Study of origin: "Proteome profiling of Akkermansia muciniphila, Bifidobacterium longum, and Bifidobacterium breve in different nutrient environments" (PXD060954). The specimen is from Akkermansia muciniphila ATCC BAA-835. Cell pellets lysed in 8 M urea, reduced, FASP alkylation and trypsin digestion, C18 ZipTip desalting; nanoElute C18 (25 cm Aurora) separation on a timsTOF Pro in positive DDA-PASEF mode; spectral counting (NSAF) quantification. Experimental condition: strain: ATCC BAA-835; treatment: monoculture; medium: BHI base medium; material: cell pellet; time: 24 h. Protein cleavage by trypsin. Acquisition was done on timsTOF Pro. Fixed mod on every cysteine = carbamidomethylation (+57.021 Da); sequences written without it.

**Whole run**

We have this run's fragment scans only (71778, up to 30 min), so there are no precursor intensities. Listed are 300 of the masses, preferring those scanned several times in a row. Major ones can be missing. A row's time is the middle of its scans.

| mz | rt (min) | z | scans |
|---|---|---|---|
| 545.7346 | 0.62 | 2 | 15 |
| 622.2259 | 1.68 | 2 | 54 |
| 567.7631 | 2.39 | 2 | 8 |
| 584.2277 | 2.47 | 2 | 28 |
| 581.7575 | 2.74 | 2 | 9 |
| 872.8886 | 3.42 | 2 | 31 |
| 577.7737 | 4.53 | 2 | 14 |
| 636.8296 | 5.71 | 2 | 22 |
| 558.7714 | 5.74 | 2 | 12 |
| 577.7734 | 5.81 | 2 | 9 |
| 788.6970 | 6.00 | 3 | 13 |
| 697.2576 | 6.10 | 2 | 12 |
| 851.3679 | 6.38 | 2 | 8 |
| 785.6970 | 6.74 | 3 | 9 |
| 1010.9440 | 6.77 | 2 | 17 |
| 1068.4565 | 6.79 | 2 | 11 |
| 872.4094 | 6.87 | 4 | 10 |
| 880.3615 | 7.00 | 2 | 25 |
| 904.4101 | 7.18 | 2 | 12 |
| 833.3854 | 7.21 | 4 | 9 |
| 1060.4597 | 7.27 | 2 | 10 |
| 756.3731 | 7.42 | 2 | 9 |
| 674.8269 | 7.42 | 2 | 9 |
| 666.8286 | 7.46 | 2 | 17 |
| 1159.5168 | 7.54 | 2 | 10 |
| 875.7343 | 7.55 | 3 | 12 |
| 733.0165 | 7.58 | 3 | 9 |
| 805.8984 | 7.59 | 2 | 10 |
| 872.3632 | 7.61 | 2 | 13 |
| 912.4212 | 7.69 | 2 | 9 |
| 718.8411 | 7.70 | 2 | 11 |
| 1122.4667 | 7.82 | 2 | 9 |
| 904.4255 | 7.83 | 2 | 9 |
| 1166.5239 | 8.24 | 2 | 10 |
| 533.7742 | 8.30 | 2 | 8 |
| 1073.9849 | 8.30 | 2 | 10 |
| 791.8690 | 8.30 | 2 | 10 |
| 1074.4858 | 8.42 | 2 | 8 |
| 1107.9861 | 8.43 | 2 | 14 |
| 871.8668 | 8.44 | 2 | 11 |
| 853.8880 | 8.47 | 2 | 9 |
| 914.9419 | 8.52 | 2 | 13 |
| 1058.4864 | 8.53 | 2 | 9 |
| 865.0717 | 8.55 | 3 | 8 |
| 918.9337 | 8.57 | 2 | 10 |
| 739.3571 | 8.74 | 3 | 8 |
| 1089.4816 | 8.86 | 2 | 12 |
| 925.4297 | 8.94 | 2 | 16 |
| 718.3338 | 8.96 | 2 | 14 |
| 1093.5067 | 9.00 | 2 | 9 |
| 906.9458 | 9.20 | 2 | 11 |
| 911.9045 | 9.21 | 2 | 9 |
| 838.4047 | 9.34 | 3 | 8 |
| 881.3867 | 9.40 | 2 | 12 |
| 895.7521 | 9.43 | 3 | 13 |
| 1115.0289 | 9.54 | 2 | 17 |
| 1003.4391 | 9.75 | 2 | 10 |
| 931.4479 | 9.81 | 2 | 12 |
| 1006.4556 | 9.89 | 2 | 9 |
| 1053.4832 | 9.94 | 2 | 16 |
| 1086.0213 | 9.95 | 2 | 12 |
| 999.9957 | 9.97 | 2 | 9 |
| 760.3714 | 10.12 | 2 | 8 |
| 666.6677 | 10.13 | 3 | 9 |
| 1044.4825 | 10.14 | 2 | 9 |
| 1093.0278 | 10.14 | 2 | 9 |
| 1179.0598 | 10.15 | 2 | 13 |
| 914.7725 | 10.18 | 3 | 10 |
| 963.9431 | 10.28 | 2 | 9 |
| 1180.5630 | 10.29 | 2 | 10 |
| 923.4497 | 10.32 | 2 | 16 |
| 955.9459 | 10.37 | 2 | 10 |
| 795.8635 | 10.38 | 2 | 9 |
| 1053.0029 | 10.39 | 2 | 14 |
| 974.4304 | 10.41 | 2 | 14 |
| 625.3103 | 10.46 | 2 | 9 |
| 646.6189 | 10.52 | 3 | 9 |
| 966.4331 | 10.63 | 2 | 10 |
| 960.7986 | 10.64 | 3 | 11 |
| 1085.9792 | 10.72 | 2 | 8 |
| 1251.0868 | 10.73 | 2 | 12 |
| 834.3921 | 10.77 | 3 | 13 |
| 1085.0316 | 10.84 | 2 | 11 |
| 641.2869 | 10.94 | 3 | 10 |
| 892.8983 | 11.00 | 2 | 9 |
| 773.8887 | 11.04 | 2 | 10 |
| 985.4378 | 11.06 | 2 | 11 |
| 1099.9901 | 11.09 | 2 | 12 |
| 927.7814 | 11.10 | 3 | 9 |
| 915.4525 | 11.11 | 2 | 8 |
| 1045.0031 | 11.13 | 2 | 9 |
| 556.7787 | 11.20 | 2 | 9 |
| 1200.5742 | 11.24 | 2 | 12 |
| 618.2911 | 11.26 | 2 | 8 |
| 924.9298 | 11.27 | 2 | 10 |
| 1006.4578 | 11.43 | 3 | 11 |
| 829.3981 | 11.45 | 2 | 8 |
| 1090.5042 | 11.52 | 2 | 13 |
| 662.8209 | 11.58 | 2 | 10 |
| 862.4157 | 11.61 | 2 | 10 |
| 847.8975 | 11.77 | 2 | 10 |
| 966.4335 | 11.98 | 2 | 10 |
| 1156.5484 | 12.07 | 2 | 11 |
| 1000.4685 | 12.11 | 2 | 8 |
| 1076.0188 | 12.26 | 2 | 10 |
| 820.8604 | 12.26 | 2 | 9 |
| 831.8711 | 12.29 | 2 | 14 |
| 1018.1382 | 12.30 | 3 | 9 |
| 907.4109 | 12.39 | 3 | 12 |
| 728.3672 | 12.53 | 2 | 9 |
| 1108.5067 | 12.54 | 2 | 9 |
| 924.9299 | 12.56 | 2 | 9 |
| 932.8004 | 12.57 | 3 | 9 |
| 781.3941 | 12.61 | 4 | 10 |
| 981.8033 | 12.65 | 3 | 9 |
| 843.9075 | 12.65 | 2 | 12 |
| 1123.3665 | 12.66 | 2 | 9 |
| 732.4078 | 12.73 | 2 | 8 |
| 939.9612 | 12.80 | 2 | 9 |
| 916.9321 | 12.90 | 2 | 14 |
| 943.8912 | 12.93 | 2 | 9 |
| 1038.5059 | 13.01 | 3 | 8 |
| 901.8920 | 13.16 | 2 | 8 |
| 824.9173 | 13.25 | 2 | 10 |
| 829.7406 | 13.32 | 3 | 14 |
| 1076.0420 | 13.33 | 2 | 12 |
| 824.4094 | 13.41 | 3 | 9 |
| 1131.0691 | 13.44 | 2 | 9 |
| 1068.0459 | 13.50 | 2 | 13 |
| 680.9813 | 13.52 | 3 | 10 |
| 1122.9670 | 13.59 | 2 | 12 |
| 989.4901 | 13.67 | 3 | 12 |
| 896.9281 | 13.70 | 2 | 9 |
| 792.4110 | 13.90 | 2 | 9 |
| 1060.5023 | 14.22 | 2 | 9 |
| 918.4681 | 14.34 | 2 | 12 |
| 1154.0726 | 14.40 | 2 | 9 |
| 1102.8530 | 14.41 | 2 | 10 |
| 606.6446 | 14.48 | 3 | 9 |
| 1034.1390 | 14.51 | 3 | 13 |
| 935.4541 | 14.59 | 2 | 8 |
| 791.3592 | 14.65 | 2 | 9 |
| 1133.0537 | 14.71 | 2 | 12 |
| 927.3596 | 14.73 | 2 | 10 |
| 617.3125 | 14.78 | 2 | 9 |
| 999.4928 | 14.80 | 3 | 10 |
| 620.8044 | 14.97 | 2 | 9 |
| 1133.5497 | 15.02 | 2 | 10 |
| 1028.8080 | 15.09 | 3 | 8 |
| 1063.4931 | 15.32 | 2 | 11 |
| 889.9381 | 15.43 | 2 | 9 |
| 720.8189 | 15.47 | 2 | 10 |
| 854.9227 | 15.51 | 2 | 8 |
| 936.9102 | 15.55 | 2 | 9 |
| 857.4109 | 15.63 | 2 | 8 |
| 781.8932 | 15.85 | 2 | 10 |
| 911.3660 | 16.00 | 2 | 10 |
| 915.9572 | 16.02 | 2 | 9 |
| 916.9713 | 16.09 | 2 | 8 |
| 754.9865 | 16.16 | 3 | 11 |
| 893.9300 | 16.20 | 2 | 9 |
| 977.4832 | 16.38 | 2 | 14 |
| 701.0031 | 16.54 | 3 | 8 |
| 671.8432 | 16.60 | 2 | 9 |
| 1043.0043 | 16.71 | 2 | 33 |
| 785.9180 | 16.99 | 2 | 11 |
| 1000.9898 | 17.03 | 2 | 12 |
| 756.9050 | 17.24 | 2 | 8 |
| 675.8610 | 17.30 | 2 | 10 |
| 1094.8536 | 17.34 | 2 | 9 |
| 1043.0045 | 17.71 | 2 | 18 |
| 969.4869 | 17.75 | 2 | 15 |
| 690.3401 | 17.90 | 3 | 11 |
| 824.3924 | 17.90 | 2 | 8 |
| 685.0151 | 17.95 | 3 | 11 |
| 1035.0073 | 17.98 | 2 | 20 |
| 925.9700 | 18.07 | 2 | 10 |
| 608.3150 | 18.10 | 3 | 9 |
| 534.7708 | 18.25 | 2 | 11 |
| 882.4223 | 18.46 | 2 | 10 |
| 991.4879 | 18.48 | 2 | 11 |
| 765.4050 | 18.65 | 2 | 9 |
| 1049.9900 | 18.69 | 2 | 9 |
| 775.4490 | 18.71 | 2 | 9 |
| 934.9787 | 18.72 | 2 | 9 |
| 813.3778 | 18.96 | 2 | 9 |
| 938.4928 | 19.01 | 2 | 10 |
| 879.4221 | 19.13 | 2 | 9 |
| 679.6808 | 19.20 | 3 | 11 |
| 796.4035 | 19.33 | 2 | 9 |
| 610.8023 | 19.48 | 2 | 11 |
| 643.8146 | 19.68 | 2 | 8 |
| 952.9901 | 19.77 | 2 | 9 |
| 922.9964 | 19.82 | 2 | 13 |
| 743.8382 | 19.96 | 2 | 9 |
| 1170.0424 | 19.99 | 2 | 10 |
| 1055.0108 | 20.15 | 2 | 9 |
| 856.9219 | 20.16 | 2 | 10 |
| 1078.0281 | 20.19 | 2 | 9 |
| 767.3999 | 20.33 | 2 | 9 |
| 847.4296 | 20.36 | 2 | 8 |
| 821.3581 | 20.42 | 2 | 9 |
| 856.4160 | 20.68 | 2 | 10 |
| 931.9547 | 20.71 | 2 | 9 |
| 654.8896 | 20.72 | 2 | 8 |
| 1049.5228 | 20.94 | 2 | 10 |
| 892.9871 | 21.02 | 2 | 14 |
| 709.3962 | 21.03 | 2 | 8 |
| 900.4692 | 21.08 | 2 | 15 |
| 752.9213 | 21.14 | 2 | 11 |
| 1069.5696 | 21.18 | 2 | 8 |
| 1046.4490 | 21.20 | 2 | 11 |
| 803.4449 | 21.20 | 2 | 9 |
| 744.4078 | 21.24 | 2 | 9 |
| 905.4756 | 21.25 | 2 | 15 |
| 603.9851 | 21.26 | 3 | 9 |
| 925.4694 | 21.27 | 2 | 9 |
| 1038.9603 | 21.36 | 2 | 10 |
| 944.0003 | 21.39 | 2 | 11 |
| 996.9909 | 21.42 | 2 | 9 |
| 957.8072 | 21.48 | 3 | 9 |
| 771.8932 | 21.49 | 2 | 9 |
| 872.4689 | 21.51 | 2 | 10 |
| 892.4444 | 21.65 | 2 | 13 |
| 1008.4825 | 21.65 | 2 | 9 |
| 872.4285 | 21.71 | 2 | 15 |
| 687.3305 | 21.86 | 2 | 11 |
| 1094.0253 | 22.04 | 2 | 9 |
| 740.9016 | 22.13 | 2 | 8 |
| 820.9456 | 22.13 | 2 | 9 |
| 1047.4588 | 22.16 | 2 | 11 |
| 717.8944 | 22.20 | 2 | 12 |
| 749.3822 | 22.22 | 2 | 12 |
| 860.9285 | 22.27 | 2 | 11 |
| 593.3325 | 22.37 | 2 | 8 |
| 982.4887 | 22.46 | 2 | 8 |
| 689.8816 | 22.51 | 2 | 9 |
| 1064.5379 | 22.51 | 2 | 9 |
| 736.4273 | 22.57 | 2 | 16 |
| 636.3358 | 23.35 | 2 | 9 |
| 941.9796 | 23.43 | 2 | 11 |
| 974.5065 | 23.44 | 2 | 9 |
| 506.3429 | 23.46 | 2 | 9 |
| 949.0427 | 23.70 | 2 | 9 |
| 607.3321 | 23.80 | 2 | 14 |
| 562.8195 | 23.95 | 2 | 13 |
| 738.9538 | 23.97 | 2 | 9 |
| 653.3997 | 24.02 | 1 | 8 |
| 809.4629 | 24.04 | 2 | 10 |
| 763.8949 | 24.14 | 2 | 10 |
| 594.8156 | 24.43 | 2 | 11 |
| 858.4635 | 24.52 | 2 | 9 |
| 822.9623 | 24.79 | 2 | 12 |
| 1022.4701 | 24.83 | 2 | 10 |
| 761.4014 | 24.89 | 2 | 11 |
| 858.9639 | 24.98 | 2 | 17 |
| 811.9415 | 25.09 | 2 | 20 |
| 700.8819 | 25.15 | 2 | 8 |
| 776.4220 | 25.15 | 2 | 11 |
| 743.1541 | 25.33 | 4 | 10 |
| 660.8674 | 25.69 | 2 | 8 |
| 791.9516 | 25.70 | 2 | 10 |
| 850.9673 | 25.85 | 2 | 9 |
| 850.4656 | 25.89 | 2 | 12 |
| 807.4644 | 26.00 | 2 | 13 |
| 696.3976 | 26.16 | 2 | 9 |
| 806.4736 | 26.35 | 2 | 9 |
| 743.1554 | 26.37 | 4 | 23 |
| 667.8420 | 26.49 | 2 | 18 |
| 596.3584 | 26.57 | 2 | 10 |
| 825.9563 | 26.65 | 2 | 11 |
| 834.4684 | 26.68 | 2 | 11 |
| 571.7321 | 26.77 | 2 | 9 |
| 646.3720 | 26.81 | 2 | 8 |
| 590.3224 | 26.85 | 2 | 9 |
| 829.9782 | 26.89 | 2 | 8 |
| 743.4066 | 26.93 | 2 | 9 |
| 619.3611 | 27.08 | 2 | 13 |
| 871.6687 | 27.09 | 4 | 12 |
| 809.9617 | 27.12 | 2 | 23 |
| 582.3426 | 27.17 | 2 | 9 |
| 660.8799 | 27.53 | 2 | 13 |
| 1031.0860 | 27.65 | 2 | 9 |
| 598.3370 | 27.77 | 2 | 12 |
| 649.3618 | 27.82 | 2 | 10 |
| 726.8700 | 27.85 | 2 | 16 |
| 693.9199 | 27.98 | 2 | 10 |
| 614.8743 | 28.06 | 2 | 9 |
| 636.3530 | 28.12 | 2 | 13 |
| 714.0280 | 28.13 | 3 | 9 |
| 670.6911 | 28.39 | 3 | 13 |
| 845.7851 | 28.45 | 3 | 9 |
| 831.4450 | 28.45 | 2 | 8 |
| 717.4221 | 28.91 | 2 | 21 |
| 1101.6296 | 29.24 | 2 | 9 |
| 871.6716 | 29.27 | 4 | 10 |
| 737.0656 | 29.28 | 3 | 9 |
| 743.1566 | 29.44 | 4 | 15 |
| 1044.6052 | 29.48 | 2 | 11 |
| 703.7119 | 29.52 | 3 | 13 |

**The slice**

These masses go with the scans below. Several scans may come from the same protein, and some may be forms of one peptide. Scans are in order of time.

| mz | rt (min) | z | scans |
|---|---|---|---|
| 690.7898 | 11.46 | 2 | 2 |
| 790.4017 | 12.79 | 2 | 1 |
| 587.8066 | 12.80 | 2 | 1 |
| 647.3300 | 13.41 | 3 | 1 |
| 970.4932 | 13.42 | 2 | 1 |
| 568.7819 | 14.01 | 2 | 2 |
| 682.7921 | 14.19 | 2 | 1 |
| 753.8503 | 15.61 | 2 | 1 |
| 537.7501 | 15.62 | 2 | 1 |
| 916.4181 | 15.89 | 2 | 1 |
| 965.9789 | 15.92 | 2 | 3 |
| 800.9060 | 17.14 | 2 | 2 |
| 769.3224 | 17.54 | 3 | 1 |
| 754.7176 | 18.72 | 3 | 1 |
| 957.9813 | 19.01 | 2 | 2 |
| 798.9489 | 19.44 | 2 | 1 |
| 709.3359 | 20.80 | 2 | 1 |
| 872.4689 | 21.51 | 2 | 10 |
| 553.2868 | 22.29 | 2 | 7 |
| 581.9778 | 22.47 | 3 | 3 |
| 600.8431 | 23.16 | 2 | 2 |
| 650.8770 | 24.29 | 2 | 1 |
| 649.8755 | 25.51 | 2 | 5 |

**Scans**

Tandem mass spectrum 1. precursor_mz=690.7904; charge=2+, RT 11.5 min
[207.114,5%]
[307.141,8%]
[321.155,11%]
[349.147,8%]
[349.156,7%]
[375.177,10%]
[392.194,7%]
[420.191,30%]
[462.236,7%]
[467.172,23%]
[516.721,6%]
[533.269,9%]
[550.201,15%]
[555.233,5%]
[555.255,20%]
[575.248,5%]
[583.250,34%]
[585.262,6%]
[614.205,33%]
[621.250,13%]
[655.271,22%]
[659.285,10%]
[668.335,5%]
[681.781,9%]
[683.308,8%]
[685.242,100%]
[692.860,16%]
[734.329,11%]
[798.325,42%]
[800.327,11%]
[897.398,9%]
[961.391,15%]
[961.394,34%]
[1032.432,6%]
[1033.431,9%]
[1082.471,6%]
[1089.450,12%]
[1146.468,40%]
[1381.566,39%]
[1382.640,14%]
Fragment matches:
ion	m/z
y(2) +CK	307.141
y(3) +C	467.172
y(4) +M[+15.9949]	614.205
y(5) +A	685.242
y(6) +I	798.325
y(7) +Y	961.394
y(8) +A	1032.432
y(8)^2	516.721
y(9) +G	1089.450
y(10) +G	1146.468
y(11)^2 +Y	655.271
b(4)	349.147
b(5) +A	420.191
b(6) +Y	583.250
y(5)-64	621.250
y(6)-64	734.329
y(7)-64	897.398
y(10)-64	1082.471
a(2)	207.114
a(4)	321.155
a(5)	392.194
a(6)	555.255
precursor-18^2	681.781
Matches:
1. AYGGAYIAM[+15.9949]CCK	high, 99%

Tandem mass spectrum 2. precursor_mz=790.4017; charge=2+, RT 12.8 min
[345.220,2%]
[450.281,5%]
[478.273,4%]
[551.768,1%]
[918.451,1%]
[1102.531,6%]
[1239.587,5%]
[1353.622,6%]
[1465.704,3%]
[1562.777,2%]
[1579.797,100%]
Fragment matches:
ion	m/z
y(3) +VAR	345.220
y(9)	918.451
y(11) +PS	1102.531
y(11)^2	551.768
y(12) +H	1239.587
y(13) +N	1353.622
b(4)	478.273
a(4)	450.281
precursor	1579.797
Matches:
1. ILNHPSGMNVGDVAR	fairly high, 90%

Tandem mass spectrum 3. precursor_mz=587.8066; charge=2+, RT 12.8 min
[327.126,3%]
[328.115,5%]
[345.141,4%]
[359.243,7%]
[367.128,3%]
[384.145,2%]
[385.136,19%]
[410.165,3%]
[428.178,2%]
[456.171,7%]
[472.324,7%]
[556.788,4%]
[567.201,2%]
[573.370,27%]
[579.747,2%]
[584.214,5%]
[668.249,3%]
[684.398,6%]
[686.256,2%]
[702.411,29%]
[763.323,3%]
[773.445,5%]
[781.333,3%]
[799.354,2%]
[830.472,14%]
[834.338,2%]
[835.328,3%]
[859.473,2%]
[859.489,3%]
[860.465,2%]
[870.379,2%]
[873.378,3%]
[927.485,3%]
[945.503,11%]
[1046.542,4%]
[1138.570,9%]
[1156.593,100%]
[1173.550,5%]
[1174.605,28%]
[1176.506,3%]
Fragment matches:
ion	m/z
y(3) +ALR	359.243
y(4) +I	472.324
y(5) +T	573.370
y(6) +E	702.411
y(7) +A	773.445
y(8) +G	830.472
y(9) +D	945.503
y(10) +T	1046.542
b(3) +QTD	345.141
y(6)-18	684.398
y(9)-18	927.485
b(3)-18	327.126
b(3)-17	328.115
b(4)-18	384.145
b(4)-17	385.136
b(5)-17	456.171
b(7)-17	686.256
b(8)-17	799.354
b(9)-17	870.379
precursor	1174.605
Matches:
1. QTDGAETIALR	high, 99%

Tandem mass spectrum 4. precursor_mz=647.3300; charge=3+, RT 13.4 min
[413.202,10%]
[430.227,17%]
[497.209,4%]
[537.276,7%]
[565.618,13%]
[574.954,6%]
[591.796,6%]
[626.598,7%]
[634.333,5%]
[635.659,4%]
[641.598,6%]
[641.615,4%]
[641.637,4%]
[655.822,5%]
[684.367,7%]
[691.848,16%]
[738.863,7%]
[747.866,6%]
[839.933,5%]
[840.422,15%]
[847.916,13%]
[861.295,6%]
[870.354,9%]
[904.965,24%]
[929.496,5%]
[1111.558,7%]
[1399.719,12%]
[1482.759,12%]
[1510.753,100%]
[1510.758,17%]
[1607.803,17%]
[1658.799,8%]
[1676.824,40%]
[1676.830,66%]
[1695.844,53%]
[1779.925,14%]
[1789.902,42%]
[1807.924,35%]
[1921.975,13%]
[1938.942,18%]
Fragment matches:
ion	m/z
y(4)	430.227
b(8)	929.496
b(13)^2	691.848
b(14) +Q	1510.758
b(15) +P	1607.803
b(16)^2 +S	847.916
b(17) +L	1807.924
y(4)-17	413.202
b(16)-18	1676.830
b(17)-18	1789.902
a(14)	1482.759
a(17)	1779.925
Matches:
1. LSPLHHIMSHASAQPSLN	fairly high, 90%

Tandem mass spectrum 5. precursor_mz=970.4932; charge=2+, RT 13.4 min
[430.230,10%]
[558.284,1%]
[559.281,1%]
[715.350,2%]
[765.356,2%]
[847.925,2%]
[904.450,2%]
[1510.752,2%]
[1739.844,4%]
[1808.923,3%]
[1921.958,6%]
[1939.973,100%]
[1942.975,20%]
Same neutral mass as scan 4, at another charge and at about the same time. Recurring here: scan 4's b(14), b(16)^2 and y(4).
Fragment matches:
ion	m/z
y(4)	430.230
y(5) +Q	558.284
y(14)^2	765.356
y(16) +PL	1739.844
b(14)	1510.752
b(16)^2 +PS	847.925
b(17)^2 +L	904.450
precursor	1939.973
Matches:
1. LSPLHHIMSHASAQPSLN	fairly high, 90%

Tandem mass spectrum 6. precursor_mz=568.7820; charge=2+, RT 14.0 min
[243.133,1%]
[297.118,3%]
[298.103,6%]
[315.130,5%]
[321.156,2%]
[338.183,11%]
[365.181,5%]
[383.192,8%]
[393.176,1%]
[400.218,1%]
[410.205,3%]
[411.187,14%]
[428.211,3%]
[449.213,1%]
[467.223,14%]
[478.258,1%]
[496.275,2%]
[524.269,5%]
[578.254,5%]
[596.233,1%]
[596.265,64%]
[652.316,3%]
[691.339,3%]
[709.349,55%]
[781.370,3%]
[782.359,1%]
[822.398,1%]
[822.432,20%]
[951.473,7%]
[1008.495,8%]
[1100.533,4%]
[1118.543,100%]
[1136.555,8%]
Fragment matches:
ion	m/z
y(2) +YR	338.183
y(3) +E	467.223
y(4) +E	596.265
y(5) +L	709.349
y(6) +L	822.432
y(7) +E	951.473
y(8) +G	1008.495
b(3) +QGE	315.130
b(4) +L	428.211
y(2)-17	321.156
y(3)-18	449.213
y(4)-18	578.254
y(5)-18	691.339
b(3)-18	297.118
b(3)-17	298.103
b(4)-18	410.205
b(4)-17	411.187
b(5)-17	524.269
b(7)-18	781.370
b(7)-17	782.359
a(4)	400.218
precursor	1136.555
internal-EL	243.133
Matches:
1. QGELLEEYR	high, 99%

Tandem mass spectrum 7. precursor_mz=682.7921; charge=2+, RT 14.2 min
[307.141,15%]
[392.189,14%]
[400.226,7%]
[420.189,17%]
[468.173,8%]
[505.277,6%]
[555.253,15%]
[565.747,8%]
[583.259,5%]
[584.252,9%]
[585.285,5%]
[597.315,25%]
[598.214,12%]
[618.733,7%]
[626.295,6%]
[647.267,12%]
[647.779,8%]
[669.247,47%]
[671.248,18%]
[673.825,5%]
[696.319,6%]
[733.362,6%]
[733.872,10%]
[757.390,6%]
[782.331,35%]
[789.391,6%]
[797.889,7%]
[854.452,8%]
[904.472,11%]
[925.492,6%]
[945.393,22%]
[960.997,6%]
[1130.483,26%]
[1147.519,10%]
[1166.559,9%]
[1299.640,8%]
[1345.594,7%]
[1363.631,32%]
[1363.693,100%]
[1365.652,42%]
Relative to scan 1, the neutral mass is about 16.00 Da lighter. Recurring here: that scan's b(5), b(6) and y(2). Moved by the same mass: scan 1's y(4) to 598.214, y(5) to 669.247, y(6) to 782.331, y(7) to 945.393, y(10) to 1130.483.
Fragment matches:
ion	m/z
y(2) +CK	307.141
y(4) +MC	598.214
y(5) +A	669.247
y(6) +I	782.331
y(7) +Y	945.393
y(10) +GGA	1130.483
y(10)^2	565.747
y(11)^2 +Y	647.267
b(5)	420.189
b(6) +Y	583.259
a(5)	392.189
a(6)	555.253
Matches:
1. AYGGAYIAMCCK	high, 99%

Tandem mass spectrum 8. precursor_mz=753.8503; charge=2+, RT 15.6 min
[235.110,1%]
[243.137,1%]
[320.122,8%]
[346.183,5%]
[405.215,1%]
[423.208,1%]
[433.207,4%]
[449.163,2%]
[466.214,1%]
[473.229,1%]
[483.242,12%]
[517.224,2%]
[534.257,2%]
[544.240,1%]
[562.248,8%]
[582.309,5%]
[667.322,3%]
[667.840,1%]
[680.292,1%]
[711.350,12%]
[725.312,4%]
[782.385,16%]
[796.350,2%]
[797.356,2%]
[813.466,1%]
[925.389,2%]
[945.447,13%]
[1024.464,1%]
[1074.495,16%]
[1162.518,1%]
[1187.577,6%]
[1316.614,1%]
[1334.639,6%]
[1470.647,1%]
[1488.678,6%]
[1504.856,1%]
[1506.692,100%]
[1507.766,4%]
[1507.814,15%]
Fragment matches:
ion	m/z
y(3) +GNR	346.183
y(4) +H	483.242
y(5) +V	582.309
y(6) +E	711.350
y(7) +A	782.385
y(8) +Y	945.447
y(8)^2	473.229
y(9) +E	1074.495
y(10) +L	1187.577
y(11) +F	1334.639
b(3) +GDF	320.122
b(4) +L	433.207
b(5) +E	562.248
b(6) +Y	725.312
b(7) +A	796.350
b(8) +E	925.389
b(9) +V	1024.464
y(4)-17	466.214
b(5)-18	544.240
a(4)	405.215
a(5)	534.257
precursor	1506.692
b(7)+i	797.356
Matches:
1. GDFLEYAEVHGNR	high, 99%

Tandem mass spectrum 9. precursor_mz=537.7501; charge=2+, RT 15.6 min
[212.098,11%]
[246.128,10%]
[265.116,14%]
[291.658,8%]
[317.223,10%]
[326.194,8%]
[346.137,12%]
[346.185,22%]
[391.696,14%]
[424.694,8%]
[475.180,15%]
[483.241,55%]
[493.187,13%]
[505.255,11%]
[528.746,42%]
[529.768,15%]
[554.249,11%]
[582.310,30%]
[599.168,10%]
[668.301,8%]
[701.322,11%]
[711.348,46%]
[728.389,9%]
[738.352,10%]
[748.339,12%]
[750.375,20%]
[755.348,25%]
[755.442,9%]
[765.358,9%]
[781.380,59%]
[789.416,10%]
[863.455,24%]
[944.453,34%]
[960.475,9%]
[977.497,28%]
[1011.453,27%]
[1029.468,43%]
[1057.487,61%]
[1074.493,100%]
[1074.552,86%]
Relative to scan 8, the neutral mass is about 432.20 Da lighter. The peaks in common include that scan's y(3), y(4), y(5) and y(6). Shifted by that mass: that scan's b(8) to 493.187 (b(4) here).
Fragment matches:
ion	m/z
y(3) +GNR	346.185
y(4) +H	483.241
y(5) +V	582.310
y(5)^2	291.658
y(6) +E	711.348
y(7)^2 +A	391.696
b(4)	493.187
y(7)-17	765.358
b(3)-18	346.137
b(4)-18	475.180
a(2)	265.116
precursor-18^2	528.746
precursor	1074.493
Matches:
1. EYAEVHGNR	high, 99%

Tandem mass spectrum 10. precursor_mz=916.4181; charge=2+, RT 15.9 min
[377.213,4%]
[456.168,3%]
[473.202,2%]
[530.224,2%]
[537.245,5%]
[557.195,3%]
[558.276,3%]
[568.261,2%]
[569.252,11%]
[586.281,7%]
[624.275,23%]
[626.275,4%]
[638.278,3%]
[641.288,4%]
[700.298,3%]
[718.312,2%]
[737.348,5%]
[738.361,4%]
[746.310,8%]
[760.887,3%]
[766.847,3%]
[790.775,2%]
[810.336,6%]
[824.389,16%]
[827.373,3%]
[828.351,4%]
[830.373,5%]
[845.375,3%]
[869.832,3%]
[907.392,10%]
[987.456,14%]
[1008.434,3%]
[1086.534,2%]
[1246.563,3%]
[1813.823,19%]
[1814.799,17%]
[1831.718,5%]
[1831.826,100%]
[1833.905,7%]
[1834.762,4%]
Fragment matches:
ion	m/z
y(3) +TTR	377.213
y(4) +C	537.245
y(5) +S	624.275
y(6) +I	737.348
y(7) +S	824.389
y(8) +Y	987.456
y(9) +V	1086.534
y(10) +C	1246.563
y(14)^2	830.373
b(5)	473.202
b(6) +L	586.281
b(7) +C	746.310
b(8) +V	845.375
b(9) +Y	1008.434
b(5)-17	456.168
b(6)-18	568.261
b(6)-17	569.252
b(8)-18	827.373
b(8)-17	828.351
a(7)	718.312
precursor	1831.826
Matches:
1. ATENGLCVYSISCTTR	high, 99%

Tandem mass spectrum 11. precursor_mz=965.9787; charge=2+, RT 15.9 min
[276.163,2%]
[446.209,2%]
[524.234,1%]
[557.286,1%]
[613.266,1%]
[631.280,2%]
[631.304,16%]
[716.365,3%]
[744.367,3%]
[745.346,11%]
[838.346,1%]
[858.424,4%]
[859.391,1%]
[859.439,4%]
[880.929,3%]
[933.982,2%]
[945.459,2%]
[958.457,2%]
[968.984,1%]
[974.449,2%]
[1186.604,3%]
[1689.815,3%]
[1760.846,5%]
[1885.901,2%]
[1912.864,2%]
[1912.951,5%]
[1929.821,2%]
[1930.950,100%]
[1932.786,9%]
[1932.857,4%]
Fragment matches:
ion	m/z
y(2) +TR	276.163
y(5) +PEE	631.304
y(6) +N	745.346
y(7) +I	858.424
y(15)	1689.815
y(16) +A	1760.846
y(16)^2	880.929
b(5)	446.209
b(7) +GQ	631.280
b(8) +I	744.367
b(10) +TE	974.449
b(12) +VI	1186.604
b(7)-18	613.266
precursor-64^2	933.982
precursor	1930.950
Matches:
1. VAAGM[+15.9949]GQITEVINPEETR	high, 99%

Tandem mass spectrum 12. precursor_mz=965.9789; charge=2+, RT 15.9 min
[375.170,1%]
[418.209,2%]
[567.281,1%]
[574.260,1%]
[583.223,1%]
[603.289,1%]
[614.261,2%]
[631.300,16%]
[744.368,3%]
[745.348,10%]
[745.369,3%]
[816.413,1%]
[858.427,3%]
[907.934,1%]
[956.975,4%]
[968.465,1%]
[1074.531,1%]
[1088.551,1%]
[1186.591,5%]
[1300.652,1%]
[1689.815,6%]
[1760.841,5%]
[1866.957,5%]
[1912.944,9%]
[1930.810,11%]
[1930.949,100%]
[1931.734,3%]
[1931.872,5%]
The same precursor as scan 11 and at about the same time. The peaks in common include that scan's b(8), y(5), y(6), y(7), y(15) and y(16).
Fragment matches:
ion	m/z
y(5)	631.300
y(6) +N	745.348
y(7) +I	858.427
y(15)	1689.815
y(16) +A	1760.841
b(8)	744.368
b(13)	1300.652
y(17)-17^2	907.934
b(7)-17	614.261
precursor-18^2	956.975
precursor	1930.949
Matches:
1. VAAGM[+15.9949]GQITEVINPEETR	fairly high, 90%

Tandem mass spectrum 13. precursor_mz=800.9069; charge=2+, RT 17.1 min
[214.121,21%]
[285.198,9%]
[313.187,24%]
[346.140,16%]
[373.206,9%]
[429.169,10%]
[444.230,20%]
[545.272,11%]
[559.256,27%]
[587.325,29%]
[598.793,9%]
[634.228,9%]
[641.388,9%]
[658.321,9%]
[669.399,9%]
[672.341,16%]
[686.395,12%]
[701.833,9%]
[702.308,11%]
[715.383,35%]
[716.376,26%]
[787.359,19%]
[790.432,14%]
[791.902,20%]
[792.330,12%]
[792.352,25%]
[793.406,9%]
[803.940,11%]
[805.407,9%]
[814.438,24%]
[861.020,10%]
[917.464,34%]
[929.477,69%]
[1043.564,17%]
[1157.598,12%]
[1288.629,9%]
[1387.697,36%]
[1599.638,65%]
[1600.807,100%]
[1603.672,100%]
Fragment matches:
ion	m/z
y(6)	587.325
y(7) +Q	715.383
y(8) +V	814.438
y(9) +D	929.477
y(11) +DI	1157.598
y(12) +M	1288.629
y(13) +V	1387.697
b(2) +NV	214.121
b(3) +V	313.187
b(4) +M	444.230
b(5) +D	559.256
b(6) +I	672.341
b(7) +D	787.359
precursor-18^2	791.902
precursor	1600.807
internal-VMD	346.140
Matches:
1. NVVMDIDVQGAGQVR	high, 99%

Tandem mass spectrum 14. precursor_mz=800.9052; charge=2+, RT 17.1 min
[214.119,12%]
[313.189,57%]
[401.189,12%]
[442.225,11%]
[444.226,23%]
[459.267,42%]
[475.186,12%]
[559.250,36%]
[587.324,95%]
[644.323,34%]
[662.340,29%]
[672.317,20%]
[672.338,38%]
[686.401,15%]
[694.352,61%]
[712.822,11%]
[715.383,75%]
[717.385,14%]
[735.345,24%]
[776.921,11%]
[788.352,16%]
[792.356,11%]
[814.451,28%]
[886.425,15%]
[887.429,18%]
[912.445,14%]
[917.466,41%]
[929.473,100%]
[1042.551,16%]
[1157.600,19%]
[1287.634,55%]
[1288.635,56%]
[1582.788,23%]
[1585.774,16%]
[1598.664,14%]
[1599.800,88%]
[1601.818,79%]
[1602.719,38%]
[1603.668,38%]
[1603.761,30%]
Same precursor as scan 13 and at about the same time. The peaks in common include that scan's b(5), b(6), y(6), y(7), y(8), y(9), y(11) and y(12).
Fragment matches:
ion	m/z
y(4)	459.267
y(6) +GA	587.324
y(7) +Q	715.383
y(8) +V	814.451
y(9) +D	929.473
y(10) +I	1042.551
y(11) +D	1157.600
y(12) +M	1288.635
y(13)^2 +V	694.352
b(2) +NV	214.119
b(3) +V	313.189
b(4) +M	444.226
b(5) +D	559.250
b(6) +I	672.338
b(8) +DV	886.425
y(9)-17	912.445
internal-MDID	475.186
Matches:
1. NVVMDIDVQGAGQVR	high, 99%

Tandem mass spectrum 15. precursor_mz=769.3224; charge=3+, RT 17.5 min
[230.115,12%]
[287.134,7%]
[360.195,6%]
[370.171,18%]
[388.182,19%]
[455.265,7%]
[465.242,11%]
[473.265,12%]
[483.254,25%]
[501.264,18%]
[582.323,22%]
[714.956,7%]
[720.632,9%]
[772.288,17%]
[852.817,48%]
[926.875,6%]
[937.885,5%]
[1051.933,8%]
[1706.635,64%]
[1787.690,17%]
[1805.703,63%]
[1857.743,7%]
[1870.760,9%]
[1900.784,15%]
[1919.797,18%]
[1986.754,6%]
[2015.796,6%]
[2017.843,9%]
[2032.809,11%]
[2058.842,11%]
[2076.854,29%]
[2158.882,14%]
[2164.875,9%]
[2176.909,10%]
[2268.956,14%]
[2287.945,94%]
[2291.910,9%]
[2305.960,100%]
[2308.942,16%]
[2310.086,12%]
Fragment matches: no ion series assigned
Matches: no confident match

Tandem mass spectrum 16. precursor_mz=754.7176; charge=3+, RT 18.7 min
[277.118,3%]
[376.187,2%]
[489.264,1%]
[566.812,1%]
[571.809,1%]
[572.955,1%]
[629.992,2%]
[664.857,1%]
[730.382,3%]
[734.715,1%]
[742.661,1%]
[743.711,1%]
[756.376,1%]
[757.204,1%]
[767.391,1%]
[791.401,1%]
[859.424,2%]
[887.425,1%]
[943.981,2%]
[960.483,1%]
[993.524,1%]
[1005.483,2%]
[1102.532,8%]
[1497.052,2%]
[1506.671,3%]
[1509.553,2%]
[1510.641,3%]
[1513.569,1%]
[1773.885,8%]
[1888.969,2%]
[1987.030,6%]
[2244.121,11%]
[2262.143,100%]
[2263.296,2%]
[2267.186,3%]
Fragment matches:
ion	m/z
y(7)	730.382
y(10) +SGM	1005.483
y(11) +P	1102.532
y(17)	1773.885
y(18)^2 +I	943.981
y(19)^2 +V	993.524
b(2) +EF	277.118
b(3) +V	376.187
b(4) +I	489.264
b(10)-18^2	571.809
precursor	2262.143
Matches:
1. EFVIGHILNHPSGMNVGDVAR	fairly high, 90%

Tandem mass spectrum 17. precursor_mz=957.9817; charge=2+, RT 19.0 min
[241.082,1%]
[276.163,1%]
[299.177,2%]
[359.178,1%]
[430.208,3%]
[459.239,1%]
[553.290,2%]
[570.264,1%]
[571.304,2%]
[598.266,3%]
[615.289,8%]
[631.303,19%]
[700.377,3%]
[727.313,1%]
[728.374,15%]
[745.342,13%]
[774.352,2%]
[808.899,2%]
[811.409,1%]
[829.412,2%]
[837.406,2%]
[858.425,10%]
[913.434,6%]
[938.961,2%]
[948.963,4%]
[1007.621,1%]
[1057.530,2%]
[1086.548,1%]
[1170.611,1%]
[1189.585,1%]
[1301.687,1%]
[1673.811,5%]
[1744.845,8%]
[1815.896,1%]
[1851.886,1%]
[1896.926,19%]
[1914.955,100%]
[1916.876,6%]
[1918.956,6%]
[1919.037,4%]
Compared with scan 11, this peptide measures about 15.99 Da lighter. The peaks in common include that scan's y(2), y(5), y(6) and y(7). Moved by the same mass: scan 11's b(5) to 430.208, b(7) to 615.289, b(8) to 728.374, b(12) to 1170.611, y(15) to 1673.811.
Fragment matches:
ion	m/z
y(2) +TR	276.163
y(5) +PEE	631.303
y(6) +N	745.342
y(7) +I	858.425
y(9) +EV	1086.548
y(14)^2	808.899
y(15) +G	1673.811
y(15)^2	837.406
y(16) +A	1744.845
y(17) +A	1815.896
b(5)	430.208
b(7) +GQ	615.289
b(8) +I	728.374
b(9) +T	829.412
b(11) +EV	1057.530
b(12) +I	1170.611
b(7)-17	598.266
b(9)-18	811.409
a(8)	700.377
precursor-18^2	948.963
precursor	1914.955
Matches:
1. VAAGMGQITEVINPEETR	high, 99%

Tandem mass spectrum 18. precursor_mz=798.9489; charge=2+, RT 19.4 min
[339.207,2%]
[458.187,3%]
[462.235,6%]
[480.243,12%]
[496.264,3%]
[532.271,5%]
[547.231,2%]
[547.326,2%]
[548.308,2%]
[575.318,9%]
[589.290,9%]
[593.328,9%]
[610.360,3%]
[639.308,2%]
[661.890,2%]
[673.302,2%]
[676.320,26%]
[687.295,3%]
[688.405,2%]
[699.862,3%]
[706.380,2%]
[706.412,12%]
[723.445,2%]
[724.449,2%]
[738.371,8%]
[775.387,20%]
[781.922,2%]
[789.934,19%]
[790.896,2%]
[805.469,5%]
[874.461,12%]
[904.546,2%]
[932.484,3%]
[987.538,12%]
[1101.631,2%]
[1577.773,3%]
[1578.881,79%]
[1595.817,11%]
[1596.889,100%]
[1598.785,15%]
Fragment matches:
ion	m/z
y(6)	532.271
y(7) +G	589.290
y(8) +S	676.320
y(9) +V	775.387
y(10) +V	874.461
y(11) +L	987.538
b(3) +QPL	339.207
b(6) +GTL	610.360
b(7) +L	723.445
b(5)-17	480.243
b(6)-17	593.328
b(7)-17	706.412
b(8)-17	805.469
b(9)-17	904.546
precursor-18^2	789.934
precursor	1596.889
Matches:
1. QPLGTLLVVSGPSGSGK	fairly high, 90%

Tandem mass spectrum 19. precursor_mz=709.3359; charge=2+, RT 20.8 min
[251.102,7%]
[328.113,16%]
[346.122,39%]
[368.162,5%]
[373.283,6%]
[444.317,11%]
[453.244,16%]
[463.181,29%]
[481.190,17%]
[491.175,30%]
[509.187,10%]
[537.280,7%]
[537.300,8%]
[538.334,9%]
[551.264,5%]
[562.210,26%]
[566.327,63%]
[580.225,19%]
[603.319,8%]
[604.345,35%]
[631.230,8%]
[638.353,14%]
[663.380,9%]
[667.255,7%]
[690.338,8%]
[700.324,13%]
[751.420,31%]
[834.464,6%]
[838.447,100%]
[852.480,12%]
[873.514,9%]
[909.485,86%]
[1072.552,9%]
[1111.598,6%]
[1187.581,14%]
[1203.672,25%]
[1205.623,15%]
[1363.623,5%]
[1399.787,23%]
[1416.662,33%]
Fragment matches:
ion	m/z
y(3) +LLK	373.283
y(4) +A	444.317
y(5) +C	604.345
y(6) +F	751.420
y(7) +S	838.447
y(8) +A	909.485
y(9) +Y	1072.552
y(10) +D	1187.581
b(3) +ETD	346.122
b(4) +Y	509.187
b(5) +A	580.225
b(6) +S	667.255
b(3)-18	328.113
b(4)-18	491.175
b(5)-18	562.210
a(4)	481.190
precursor-18^2	700.324
Matches:
1. ETDYASFCALLK	high, 99%

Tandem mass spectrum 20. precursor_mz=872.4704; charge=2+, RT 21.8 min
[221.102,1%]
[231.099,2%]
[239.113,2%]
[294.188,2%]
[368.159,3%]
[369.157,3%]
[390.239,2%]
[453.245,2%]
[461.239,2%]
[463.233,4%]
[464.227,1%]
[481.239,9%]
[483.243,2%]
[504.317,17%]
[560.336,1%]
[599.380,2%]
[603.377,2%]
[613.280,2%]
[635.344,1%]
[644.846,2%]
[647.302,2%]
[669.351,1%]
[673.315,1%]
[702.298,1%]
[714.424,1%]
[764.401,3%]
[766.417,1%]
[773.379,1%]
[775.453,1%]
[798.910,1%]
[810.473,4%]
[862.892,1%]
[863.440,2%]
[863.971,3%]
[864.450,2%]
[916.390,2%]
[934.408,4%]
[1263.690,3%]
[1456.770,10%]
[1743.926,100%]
Fragment matches:
ion	m/z
y(4)	504.317
y(5) +V	603.377
y(11)	1263.690
b(2) +HT	239.113
b(3) +E	368.159
b(4) +I	481.239
b(12)^2	669.351
y(3)-17	390.239
b(2)-18	221.102
b(4)-18	463.233
a(4)	453.245
precursor-17^2	863.971
precursor	1743.926
Matches:
1. HTEIPESLYAVPIFK	fairly high, 90%

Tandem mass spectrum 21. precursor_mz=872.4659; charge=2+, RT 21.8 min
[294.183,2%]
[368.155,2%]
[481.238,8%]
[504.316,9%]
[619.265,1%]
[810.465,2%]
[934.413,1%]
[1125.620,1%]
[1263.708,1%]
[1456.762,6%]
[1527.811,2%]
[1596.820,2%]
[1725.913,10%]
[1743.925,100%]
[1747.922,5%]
The same precursor as scan 20 and at about the same time. The peaks in common include that scan's b(3), b(4), y(4) and y(11).
Fragment matches:
ion	m/z
y(2) +FK	294.183
y(4) +PI	504.316
y(11)	1263.708
b(3) +HTE	368.155
b(4) +I	481.238
precursor	1743.925
Matches:
1. HTEIPESLYAVPIFK	fairly high, 90%

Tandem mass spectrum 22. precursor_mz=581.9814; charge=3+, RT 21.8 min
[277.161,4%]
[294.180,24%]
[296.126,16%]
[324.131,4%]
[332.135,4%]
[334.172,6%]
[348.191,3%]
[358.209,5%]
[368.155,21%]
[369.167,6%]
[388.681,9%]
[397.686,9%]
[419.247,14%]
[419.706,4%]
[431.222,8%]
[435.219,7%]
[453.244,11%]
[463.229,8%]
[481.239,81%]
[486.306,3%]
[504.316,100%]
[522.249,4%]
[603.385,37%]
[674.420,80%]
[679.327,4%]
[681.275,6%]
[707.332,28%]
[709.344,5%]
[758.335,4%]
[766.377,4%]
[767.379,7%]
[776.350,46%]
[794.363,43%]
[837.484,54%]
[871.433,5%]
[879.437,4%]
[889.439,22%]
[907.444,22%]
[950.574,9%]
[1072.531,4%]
Same neutral mass as scan 20, in a different charge state and at about the same time. The peaks in common include scan 20's b(3), b(4), y(4) and y(5).
Fragment matches:
ion	m/z
y(2) +FK	294.180
y(4) +PI	504.316
y(5) +V	603.385
y(6) +A	674.420
y(7) +Y	837.484
y(7)^2	419.247
y(8) +L	950.574
b(3) +HTE	368.155
b(4) +I	481.239
b(6) +PE	707.332
b(7) +S	794.363
b(7)^2	397.686
b(8) +L	907.444
y(4)-18	486.306
b(4)-18	463.229
b(7)-18	776.350
b(7)-18^2	388.681
b(8)-18	889.439
a(4)	453.244
internal-YAV	334.172
internal-LYA	348.191
internal-PIF	358.209
internal-SLYA	435.219
Matches:
1. HTEIPESLYAVPIFK	high, 99%

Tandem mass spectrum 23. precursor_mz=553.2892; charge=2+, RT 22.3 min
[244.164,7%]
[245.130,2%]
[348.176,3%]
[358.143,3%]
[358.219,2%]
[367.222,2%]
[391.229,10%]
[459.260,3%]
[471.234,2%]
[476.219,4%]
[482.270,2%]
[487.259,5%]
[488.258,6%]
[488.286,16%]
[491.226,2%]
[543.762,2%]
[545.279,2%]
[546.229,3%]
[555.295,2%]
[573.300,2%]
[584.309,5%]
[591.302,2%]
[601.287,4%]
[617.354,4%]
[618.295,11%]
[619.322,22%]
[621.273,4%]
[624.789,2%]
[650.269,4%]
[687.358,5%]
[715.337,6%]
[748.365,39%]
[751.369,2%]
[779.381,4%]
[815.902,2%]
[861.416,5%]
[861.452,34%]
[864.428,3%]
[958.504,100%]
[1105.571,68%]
Fragment matches: no ion series assigned
Matches: no reliable match

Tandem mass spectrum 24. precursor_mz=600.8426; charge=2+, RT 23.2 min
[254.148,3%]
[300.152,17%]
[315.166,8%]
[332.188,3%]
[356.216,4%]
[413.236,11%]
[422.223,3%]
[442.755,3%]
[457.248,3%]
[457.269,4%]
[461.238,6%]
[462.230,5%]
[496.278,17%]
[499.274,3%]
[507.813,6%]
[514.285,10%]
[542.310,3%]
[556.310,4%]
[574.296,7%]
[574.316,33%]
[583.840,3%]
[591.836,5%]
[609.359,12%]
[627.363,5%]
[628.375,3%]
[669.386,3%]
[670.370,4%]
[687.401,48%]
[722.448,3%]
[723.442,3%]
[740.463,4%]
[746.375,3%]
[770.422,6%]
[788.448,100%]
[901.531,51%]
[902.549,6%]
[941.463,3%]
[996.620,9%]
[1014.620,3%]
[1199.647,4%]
Fragment matches:
ion	m/z
y(3) +QGK	332.188
y(4) +E	461.238
y(5) +L	574.316
y(6) +L	687.401
y(7) +T	788.448
y(8) +L	901.531
y(9) +I	1014.620
y(9)^2	507.813
b(3) +ADI	300.152
b(4) +L	413.236
b(5) +T	514.285
b(6) +L	627.363
b(7) +L	740.463
y(3)-17	315.166
y(5)-18	556.310
y(6)-18	669.386
y(6)-17	670.370
y(8)-17^2	442.755
y(9)-18	996.620
b(5)-18	496.278
b(6)-18	609.359
b(7)-18	722.448
precursor-18^2	591.836
internal-LLE	356.216
Matches:
1. ADILTLLEQGK	high, 99%

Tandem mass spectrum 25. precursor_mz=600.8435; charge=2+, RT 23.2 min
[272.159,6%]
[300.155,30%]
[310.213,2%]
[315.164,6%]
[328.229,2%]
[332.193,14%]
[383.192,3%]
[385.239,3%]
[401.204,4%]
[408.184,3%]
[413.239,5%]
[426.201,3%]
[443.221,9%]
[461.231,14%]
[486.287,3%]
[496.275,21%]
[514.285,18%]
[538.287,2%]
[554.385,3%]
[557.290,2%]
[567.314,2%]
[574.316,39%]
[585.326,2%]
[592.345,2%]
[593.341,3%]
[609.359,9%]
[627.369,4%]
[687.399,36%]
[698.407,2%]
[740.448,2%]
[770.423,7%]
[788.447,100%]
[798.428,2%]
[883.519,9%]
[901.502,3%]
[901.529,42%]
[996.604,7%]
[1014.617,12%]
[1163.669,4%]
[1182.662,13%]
The same precursor as scan 24 and at about the same time. The peaks in common include that scan's b(7), y(3), y(4), y(5), y(6), y(7), y(8) and y(9).
Fragment matches:
ion	m/z
y(3) +QGK	332.193
y(4) +E	461.231
y(5) +L	574.316
y(6) +L	687.399
y(7) +T	788.447
y(8) +L	901.529
y(9) +I	1014.617
b(3) +ADI	300.155
b(4) +L	413.239
b(5) +T	514.285
b(6) +L	627.369
b(7) +L	740.448
y(3)-17	315.164
y(4)-18	443.221
y(5)-17	557.290
y(8)-18	883.519
y(9)-18	996.604
b(5)-18	496.275
b(6)-18	609.359
a(3)	272.159
a(5)	486.287
Matches:
1. ADILTLLEQGK	high, 99%

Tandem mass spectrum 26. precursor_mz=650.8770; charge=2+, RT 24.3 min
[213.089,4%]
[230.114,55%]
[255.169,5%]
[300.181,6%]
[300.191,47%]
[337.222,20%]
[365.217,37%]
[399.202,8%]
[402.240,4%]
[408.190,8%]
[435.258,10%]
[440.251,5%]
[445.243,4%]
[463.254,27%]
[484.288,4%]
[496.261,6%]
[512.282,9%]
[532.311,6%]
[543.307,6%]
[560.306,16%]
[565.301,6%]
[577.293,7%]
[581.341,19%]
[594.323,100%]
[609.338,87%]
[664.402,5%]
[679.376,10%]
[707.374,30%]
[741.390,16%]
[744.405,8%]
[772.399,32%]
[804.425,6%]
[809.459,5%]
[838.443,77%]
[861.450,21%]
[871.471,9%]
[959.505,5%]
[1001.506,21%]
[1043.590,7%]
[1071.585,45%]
Fragment matches: no ion series assigned
Matches: not identified

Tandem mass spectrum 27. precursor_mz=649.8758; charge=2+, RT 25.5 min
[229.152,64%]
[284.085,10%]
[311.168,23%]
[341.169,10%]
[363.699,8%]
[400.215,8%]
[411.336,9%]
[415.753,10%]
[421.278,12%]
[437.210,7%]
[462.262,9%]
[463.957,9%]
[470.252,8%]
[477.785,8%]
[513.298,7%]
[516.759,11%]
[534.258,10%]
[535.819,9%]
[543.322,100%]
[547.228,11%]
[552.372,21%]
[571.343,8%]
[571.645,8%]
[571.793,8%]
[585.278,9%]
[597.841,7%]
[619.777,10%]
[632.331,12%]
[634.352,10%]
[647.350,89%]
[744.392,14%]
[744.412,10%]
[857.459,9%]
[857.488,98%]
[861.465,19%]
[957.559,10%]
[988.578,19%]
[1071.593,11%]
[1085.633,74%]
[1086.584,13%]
Fragment matches: no ion series assigned
Matches: no reliable match

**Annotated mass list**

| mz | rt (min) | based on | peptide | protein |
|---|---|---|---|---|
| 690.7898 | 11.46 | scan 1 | AYGGAYIAM[+15.9949]CCK | Carboxyl transferase (B2UM96) |
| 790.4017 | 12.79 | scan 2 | ILNHPSGMNVGDVAR | YqgE/AlgH family protein (B2UMM6) |
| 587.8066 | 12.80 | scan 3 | QTDGAETIALR | Guanylate kinase (B2UL38) |
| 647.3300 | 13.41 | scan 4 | LSPLHHIMSHASAQPSLN | YqgE/AlgH family protein (B2UMM6) |
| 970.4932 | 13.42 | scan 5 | LSPLHHIMSHASAQPSLN | YqgE/AlgH family protein (B2UMM6) |
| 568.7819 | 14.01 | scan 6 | QGELLEEYR | Carboxyl transferase (B2UM96) |
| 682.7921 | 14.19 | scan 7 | AYGGAYIAMCCK | Carboxyl transferase (B2UM96) |
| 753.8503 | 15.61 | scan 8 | GDFLEYAEVHGNR | Guanylate kinase (B2UL38) |
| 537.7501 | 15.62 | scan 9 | EYAEVHGNR | Guanylate kinase (B2UL38) |
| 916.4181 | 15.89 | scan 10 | ATENGLCVYSISCTTR | Guanylate kinase (B2UL38) |
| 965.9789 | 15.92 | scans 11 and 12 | VAAGM[+15.9949]GQITEVINPEETR | Carboxyl transferase (B2UM96) |
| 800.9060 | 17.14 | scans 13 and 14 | NVVMDIDVQGAGQVR | Guanylate kinase (B2UL38) |
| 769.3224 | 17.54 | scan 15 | unassigned | - |
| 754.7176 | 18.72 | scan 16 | EFVIGHILNHPSGMNVGDVAR | YqgE/AlgH family protein (B2UMM6) |
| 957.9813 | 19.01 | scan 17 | VAAGMGQITEVINPEETR | Carboxyl transferase (B2UM96) |
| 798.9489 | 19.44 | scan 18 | QPLGTLLVVSGPSGSGK | Guanylate kinase (B2UL38) |
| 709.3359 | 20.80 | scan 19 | ETDYASFCALLK | Guanylate kinase (B2UL38) |
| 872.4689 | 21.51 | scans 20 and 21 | HTEIPESLYAVPIFK | YqgE/AlgH family protein (B2UMM6) |
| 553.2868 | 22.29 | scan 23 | unassigned | - |
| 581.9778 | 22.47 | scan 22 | HTEIPESLYAVPIFK | YqgE/AlgH family protein (B2UMM6) |
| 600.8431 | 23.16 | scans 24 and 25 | ADILTLLEQGK | Guanylate kinase (B2UL38) |
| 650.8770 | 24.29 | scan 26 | unassigned | - |
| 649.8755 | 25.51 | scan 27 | unassigned | - |

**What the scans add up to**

- Scans 1, 6, 7, 11, 12 and 17: 3 peptides of Carboxyl transferase (Amuc_0201, B2UM96). These scans cover residues 405-416, 461-469 and 477-494 of its 521 residues.
- Scans 2, 4, 5, 16, 20, 21 and 22: 4 peptides of YqgE/AlgH family protein (Amuc_1764, B2UMM6). These scans cover residues 43-78 and 170-187 of its 187 residues.
- Scans 3, 8, 9, 10, 13, 14, 18, 19, 24 and 25: 8 peptides of Guanylate kinase (Amuc_1489, B2UL38). These scans cover residues 6-22, 29-44, 71-83, 89-114, 145-155 and 179-190 of its 200 residues.